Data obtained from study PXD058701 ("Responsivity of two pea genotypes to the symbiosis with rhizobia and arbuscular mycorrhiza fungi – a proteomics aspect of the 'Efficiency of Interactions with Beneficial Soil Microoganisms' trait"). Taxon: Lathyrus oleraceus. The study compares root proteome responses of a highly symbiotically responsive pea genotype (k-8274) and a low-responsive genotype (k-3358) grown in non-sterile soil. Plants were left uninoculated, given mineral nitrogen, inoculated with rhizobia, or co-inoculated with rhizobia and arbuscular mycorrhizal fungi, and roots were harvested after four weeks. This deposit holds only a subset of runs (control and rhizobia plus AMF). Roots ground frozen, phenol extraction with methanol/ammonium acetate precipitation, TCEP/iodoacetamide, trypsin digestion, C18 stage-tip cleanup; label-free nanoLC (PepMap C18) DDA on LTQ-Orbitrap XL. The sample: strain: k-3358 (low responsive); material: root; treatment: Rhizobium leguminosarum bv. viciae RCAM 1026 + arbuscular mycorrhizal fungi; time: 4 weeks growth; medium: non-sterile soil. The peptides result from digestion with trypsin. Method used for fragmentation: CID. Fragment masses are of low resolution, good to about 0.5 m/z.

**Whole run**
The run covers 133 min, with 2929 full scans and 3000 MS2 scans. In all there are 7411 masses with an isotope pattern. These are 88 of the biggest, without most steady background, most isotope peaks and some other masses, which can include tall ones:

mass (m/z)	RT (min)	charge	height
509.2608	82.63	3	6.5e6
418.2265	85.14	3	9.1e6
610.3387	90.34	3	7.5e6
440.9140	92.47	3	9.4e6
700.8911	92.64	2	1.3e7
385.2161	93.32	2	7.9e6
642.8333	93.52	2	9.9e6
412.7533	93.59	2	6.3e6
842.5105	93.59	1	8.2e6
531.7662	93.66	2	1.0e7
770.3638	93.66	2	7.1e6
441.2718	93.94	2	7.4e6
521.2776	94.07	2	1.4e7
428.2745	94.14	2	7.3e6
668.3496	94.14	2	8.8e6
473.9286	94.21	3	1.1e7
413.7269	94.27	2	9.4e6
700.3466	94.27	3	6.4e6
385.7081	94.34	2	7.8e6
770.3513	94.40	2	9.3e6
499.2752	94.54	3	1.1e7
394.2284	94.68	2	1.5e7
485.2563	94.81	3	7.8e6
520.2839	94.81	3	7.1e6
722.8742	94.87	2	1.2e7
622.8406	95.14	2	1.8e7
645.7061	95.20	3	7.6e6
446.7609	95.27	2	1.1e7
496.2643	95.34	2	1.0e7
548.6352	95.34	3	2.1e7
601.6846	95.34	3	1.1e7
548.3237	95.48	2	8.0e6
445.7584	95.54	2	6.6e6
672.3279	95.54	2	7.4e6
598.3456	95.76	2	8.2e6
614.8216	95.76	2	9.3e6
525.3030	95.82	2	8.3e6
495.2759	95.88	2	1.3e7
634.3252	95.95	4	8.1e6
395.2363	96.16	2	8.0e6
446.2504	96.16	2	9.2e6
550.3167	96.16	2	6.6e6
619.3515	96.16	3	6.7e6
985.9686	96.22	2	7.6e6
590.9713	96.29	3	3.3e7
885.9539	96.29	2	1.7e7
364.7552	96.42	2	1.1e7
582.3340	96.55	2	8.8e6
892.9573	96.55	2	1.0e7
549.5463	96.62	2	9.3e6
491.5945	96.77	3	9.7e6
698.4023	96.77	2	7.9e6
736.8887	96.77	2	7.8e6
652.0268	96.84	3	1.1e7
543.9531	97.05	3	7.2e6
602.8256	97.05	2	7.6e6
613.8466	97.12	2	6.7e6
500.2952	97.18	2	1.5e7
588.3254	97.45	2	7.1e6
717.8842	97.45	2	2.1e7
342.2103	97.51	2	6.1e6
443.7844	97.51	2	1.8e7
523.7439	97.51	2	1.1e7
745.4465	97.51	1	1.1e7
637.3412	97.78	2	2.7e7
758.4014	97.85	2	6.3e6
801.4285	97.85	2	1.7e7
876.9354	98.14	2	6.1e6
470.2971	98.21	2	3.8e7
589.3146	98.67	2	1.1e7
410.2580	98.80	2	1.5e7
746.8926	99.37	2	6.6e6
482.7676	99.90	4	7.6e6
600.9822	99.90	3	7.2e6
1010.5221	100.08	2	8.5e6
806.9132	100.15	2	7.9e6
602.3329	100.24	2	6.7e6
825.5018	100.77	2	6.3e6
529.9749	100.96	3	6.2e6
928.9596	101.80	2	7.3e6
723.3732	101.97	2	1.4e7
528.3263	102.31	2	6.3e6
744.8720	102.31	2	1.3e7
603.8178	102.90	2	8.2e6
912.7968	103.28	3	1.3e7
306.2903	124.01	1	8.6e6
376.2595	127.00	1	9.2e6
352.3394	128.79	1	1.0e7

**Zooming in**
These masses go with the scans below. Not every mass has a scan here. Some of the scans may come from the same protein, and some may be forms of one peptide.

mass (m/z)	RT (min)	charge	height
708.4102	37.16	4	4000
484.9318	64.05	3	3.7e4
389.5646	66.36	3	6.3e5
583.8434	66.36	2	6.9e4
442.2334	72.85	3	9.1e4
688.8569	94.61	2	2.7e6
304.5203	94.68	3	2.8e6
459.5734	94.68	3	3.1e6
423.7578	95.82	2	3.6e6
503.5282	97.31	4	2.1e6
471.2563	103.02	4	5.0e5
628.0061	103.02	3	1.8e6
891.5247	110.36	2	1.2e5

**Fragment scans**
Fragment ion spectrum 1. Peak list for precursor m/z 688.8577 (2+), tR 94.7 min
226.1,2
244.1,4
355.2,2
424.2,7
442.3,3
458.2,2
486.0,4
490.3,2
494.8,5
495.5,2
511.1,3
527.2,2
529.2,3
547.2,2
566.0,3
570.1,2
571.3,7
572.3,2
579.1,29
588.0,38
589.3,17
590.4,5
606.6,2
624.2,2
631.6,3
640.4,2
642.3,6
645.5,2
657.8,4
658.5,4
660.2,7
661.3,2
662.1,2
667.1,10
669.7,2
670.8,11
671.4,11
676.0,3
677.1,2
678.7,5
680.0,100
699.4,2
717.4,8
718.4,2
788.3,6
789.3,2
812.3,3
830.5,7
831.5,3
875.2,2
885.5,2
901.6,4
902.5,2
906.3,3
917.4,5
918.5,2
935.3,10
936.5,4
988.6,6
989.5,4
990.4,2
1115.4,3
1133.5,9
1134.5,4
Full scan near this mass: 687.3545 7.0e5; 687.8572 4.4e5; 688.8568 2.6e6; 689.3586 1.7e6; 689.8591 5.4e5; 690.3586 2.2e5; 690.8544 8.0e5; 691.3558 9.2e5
Ions assigned: 244.1 = y2 | 442.3 = y4 | 589.3 = y5 | 717.4 = y6 | 830.5 = y7 | 901.6 = y8 | 988.6 = y9 | 494.8 = y9^2+ | 588.0 = y11^2+ | 645.5 = y12^2+ | 547.2 = b6 | 660.2 = b7 | 788.3 = b8 | 935.3 = b9 | 1133.5 = b11 | 226.1 = y2-H2O | 424.2 = y4-H2O | 571.3 = y5-H2O | 699.4 = y6-H2O | 579.1 = y11-H2O^2+ | 458.2 = b5-H2O | 529.2 = b6-H2O | 642.3 = b7-H2O | 917.4 = b9-H2O | 1115.4 = b11-H2O | 680.0 = precursor-H2O^2+ | 590.4 = y5 isotope | 661.3 = b7 isotope | 718.4 = y6 isotope | 789.3 = b8 isotope | 831.5 = y7 isotope | 902.5 = y8 isotope | 936.5 = b9 isotope | 989.5 = y9 isotope | 1134.5 = b11 isotope
Ranked matches:
- SDGESALKFPTPK (confidence 0.99)

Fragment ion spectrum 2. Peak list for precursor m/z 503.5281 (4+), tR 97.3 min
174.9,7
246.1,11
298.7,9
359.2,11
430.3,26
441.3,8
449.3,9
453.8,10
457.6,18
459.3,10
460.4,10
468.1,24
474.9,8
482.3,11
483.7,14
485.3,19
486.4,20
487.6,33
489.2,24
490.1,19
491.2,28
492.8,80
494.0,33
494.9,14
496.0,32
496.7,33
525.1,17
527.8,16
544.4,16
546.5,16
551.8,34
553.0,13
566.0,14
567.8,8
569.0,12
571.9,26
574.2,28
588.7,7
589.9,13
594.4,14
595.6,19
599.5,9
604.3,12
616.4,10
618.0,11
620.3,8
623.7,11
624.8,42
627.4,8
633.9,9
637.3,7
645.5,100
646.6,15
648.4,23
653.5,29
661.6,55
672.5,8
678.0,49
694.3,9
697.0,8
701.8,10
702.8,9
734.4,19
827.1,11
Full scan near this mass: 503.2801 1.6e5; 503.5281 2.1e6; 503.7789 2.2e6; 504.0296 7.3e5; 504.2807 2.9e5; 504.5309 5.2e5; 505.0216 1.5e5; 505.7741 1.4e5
Ions assigned: 174.9 = y1 | 246.1 = y2 | 359.2 = y3 | 430.3 = y4 | 544.4 = y5 | 678.0 = b11^2+ | 734.4 = b12^2+ | 827.1 = b14^2+ | 551.8 = b14^3+ | 496.0 = b8-H2O^2+
Ranked matches:
- LLLPHYRDTMNINALAR (confidence 0.98)

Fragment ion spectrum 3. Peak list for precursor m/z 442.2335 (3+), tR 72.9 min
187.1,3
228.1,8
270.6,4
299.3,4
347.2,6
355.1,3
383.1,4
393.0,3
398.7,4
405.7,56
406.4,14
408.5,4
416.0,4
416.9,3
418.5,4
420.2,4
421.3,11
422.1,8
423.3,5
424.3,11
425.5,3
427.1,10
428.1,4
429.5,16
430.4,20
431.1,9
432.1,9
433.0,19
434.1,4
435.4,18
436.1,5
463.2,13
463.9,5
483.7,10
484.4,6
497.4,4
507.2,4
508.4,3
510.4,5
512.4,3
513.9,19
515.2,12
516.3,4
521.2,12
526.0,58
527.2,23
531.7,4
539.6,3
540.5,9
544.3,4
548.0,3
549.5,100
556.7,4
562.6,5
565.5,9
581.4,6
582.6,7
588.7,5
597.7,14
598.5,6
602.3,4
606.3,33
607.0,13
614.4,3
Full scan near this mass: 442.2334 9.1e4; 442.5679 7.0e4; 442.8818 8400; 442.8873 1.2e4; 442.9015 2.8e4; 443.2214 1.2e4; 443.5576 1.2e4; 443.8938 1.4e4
Ions assigned: 347.2 = y3 | 581.4 = y5 | 405.7 = y7^2+ | 463.2 = y8^2+ | 513.9 = y9^2+ | 549.5 = y10^2+ | 606.3 = y11^2+ | 228.1 = b2 | 299.3 = b3 | 515.2 = b5 | 516.3 = b5 isotope
Ranked matches:
- INATDTKAYATR (confidence 0.99)

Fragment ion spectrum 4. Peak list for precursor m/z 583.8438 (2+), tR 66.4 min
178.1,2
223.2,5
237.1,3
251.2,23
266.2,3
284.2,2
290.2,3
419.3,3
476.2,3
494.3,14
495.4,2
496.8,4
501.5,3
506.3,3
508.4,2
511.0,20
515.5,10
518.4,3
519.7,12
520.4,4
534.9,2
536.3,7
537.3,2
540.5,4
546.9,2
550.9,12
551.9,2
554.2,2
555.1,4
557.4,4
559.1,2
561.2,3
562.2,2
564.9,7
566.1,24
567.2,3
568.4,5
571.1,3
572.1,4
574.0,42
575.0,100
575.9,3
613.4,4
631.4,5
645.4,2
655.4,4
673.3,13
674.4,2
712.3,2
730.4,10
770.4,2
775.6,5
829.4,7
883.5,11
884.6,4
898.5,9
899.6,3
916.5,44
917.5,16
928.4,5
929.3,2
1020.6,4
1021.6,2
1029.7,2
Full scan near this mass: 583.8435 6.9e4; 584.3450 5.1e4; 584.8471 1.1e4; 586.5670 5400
Ions assigned: 284.2 = y2 | 494.3 = y4 | 631.4 = y5 | 730.4 = y6 | 829.4 = y7 | 916.5 = y8 | 1029.7 = y9 | 515.5 = y9^2+ | 251.2 = b2 | 536.3 = b5 | 673.3 = b6 | 770.4 = b7 | 883.5 = b8 | 1020.6 = b9 | 511.0 = b9^2+ | 266.2 = y2-H2O | 476.2 = y4-H2O | 613.4 = y5-H2O | 898.5 = y8-H2O | 419.3 = b4-H2O | 655.4 = b6-H2O | 223.2 = a2 | 575.0 = precursor-H2O^2+ | 495.4 = y4 isotope | 537.3 = b5 isotope | 674.4 = b6 isotope | 884.6 = b8 isotope | 899.6 = y8-H2O isotope | 917.5 = y8 isotope | 1021.6 = b9 isotope
Ranked matches:
- HLSVVHPIHK (confidence 0.99)

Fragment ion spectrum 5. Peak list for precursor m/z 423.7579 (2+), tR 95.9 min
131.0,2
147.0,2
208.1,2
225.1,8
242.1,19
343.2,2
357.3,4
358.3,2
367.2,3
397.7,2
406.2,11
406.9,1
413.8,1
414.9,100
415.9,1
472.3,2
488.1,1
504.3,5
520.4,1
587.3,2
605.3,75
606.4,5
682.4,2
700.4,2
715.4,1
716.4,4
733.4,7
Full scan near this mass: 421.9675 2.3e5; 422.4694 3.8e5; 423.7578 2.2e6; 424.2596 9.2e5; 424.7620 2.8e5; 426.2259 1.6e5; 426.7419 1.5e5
Ions assigned: 357.3 = y3 | 504.3 = y4 | 605.3 = y5 | 733.4 = y6 | 367.2 = y6^2+ | 242.1 = b2 | 343.2 = b3 | 700.4 = b6 | 716.4 = y6-NH3 | 225.1 = b2-NH3 | 414.9 = precursor-H2O^2+ | 606.4 = y5 isotope
Ranked matches:
- IQTFPIK (confidence 0.99)

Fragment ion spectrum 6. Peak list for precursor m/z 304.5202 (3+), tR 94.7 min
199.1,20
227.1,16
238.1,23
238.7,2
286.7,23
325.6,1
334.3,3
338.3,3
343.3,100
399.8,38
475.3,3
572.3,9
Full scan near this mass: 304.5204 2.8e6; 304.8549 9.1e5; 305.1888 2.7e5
Ions assigned: 338.3 = y2 | 475.3 = y3 | 238.1 = y3^2+ | 572.3 = y4 | 286.7 = y4^2+ | 343.3 = y5^2+ | 399.8 = y6^2+ | 227.1 = b2 | 334.3 = y5-H2O^2+ | 199.1 = a2
Ranked matches:
- LLLPHYR (confidence 0.99)

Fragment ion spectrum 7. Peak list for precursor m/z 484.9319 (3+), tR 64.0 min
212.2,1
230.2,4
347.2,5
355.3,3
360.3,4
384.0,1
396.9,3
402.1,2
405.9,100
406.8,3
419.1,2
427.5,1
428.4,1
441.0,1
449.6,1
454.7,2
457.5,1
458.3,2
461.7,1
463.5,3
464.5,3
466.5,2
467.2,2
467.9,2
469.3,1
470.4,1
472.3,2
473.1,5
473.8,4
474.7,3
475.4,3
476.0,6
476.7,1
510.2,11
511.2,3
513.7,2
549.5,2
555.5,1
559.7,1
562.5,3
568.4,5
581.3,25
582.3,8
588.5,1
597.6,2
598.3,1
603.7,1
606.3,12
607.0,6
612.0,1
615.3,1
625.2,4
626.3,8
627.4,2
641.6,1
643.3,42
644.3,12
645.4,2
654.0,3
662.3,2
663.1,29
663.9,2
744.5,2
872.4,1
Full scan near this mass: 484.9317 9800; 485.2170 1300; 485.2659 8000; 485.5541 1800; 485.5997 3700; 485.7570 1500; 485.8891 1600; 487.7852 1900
Against scan 3, this peptide measures about 128.10 Da heavier. The peaks in common include scan 3's y3, y5, y7^2+, y10^2+ and y11^2+. Moved by the same mass: scan 3's b5 to 643.3 (b6 here).
Ions assigned: 347.2 = y3 | 510.2 = y4 | 581.3 = y5 | 355.3 = y6^2+ | 405.9 = y7^2+ | 549.5 = y10^2+ | 606.3 = y11^2+ | 663.1 = y12^2+ | 643.3 = b6 | 582.3 = y5 isotope | 644.3 = b6 isotope
Ranked matches:
- KINATDTKAYATR (confidence 0.99)

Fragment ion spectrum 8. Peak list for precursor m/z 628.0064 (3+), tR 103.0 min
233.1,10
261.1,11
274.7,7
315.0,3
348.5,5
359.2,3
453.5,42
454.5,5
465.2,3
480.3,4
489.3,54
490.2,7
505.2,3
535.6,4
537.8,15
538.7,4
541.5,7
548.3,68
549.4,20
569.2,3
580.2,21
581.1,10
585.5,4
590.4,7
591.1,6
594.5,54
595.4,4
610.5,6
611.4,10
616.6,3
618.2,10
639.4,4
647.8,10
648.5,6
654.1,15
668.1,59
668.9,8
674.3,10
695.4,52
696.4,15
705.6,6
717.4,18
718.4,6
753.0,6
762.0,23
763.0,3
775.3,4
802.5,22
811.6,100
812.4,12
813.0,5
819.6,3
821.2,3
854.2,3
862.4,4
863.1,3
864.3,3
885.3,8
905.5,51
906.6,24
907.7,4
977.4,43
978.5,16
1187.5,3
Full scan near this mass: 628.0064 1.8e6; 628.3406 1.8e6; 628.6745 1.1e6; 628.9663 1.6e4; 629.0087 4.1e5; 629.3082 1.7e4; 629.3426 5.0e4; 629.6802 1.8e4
Ions assigned: 548.3 = y4 | 274.7 = y4^2+ | 695.4 = y5 | 905.5 = y7 | 453.5 = y7^2+ | 647.8 = y10^2+ | 705.6 = y11^2+ | 762.0 = y12^2+ | 811.6 = y13^2+ | 885.3 = y14^2+ | 261.1 = b2 | 862.4 = b7 | 977.4 = b8 | 489.3 = b8^2+ | 537.8 = b9^2+ | 1187.5 = b10 | 594.5 = b10^2+ | 668.1 = b11^2+ | 753.0 = y12-H2O^2+ | 802.5 = y13-H2O^2+ | 480.3 = b8-H2O^2+ | 233.1 = a2 | 549.4 = y4 isotope | 696.4 = y5 isotope | 906.6 = y7 isotope | 978.5 = b8 isotope
Ranked matches:
- LFVLDHHDPLFPYLR (confidence 0.99)

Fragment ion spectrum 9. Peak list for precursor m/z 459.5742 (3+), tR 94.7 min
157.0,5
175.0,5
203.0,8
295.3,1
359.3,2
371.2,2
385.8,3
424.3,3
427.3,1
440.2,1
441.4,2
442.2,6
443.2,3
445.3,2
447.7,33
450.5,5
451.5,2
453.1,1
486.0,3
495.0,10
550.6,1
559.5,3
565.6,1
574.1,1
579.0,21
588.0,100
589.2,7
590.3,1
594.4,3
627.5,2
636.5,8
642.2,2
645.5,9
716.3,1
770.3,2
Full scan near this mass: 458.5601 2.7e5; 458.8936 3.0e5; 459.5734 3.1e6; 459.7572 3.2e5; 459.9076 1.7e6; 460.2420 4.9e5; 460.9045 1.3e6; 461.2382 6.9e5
The same neutral mass as scan 1, in a different charge state and at about the same time. The peaks in common include scan 1's y4, y9^2+, y11^2+ and y12^2+.
Ions assigned: 442.2 = y4 | 495.0 = y9^2+ | 559.5 = y10^2+ | 588.0 = y11^2+ | 645.5 = y12^2+ | 203.0 = b2 | 424.3 = y4-H2O | 579.0 = y11-H2O^2+ | 642.2 = b7-H2O | 385.8 = b8-H2O^2+ | 175.0 = a2
Ranked matches:
- SDGESALKFPTPK (confidence 0.99)

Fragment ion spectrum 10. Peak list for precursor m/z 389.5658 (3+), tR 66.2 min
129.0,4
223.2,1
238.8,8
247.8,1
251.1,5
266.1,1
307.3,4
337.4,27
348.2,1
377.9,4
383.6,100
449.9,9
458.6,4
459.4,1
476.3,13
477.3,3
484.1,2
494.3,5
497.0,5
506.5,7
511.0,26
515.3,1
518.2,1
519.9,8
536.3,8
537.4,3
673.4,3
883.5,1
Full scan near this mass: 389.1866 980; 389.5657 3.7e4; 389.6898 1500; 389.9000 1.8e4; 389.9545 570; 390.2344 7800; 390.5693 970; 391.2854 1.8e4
Same neutral mass as scan 4, in a different charge state and at about the same time. Shared peaks include that scan's b2, b5, b6, b8, b9^2+ and y4.
Ions assigned: 494.3 = y4 | 458.6 = y8^2+ | 251.1 = b2 | 536.3 = b5 | 673.4 = b6 | 337.4 = b6^2+ | 883.5 = b8 | 511.0 = b9^2+ | 129.0 = y1-H2O | 476.3 = y4-H2O | 307.3 = y5-H2O^2+ | 449.9 = y8-H2O^2+ | 506.5 = y9-H2O^2+ | 383.6 = precursor-H2O^3+ | 537.4 = b5 isotope
Ranked matches:
- HLSVVHPIHK (confidence 0.99)

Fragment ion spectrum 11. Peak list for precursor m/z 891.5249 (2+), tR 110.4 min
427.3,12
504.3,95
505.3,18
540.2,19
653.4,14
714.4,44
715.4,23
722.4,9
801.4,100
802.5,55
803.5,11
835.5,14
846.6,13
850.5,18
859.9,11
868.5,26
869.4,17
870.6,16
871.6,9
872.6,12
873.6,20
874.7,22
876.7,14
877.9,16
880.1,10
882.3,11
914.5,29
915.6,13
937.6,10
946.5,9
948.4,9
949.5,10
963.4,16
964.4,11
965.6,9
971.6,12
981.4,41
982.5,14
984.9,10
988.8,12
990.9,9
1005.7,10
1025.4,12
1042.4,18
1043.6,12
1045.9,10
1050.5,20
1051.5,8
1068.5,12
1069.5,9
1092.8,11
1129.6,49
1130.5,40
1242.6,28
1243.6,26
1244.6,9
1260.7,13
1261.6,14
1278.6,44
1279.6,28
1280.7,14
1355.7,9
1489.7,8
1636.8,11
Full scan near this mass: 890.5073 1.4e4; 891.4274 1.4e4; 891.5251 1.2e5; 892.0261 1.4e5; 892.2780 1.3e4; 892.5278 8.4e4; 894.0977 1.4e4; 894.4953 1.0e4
Ions assigned: 504.3 = y4 | 714.4 = y6 | 801.4 = y7 | 914.5 = y8 | 1042.4 = y9 | 1129.6 = y10 | 1242.6 = y11 | 1355.7 = y12 | 427.3 = b4 | 540.2 = b5 | 653.4 = b6 | 868.5 = b8 | 981.4 = b9 | 1068.5 = b10 | 1278.6 = b12 | 722.4 = b7-H2O | 850.5 = b8-H2O | 963.4 = b9-H2O | 1050.5 = b10-H2O | 1260.7 = b12-H2O | 1261.6 = b12-NH3 | 882.3 = precursor-H2O^2+ | 505.3 = y4 isotope | 715.4 = y6 isotope | 802.5 = y7 isotope | 869.4 = b8 isotope | 915.6 = y8 isotope | 982.5 = b9 isotope | 1043.6 = y9 isotope | 1069.5 = b10 isotope | 1130.5 = y10 isotope | 1243.6 = y11 isotope | 1279.6 = b12 isotope
Ranked matches:
- LPTDILSQISPIPLFK (confidence 0.99)

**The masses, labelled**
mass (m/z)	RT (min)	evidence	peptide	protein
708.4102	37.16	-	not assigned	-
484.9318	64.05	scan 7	KINATDTKAYATR	loxN3
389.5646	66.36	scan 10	HLSVVHPIHK	loxN3
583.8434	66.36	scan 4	HLSVVHPIHK	loxN3
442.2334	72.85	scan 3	INATDTKAYATR	loxN3
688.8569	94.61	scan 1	SDGESALKFPTPK	loxN3
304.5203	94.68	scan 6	LLLPHYR	loxN3
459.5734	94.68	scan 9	SDGESALKFPTPK	loxN3
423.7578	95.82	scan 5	IQTFPIK	loxN3
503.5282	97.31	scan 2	LLLPHYRDTMNINALAR	loxN3
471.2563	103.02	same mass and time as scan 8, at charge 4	LFVLDHHDPLFPYLR	loxN3
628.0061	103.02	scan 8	LFVLDHHDPLFPYLR	loxN3
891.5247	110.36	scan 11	LPTDILSQISPIPLFK	loxN3

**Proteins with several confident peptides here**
- Scans 1, 2, 3, 4, 5, 6, 7, 8, 9, 10 and 11: 9 peptides of Lipoxygenase (loxN3, B7Z177). These scans cover residues 325-340, 345-357, 388-394, 432-459 and 544-570 of its 866 residues.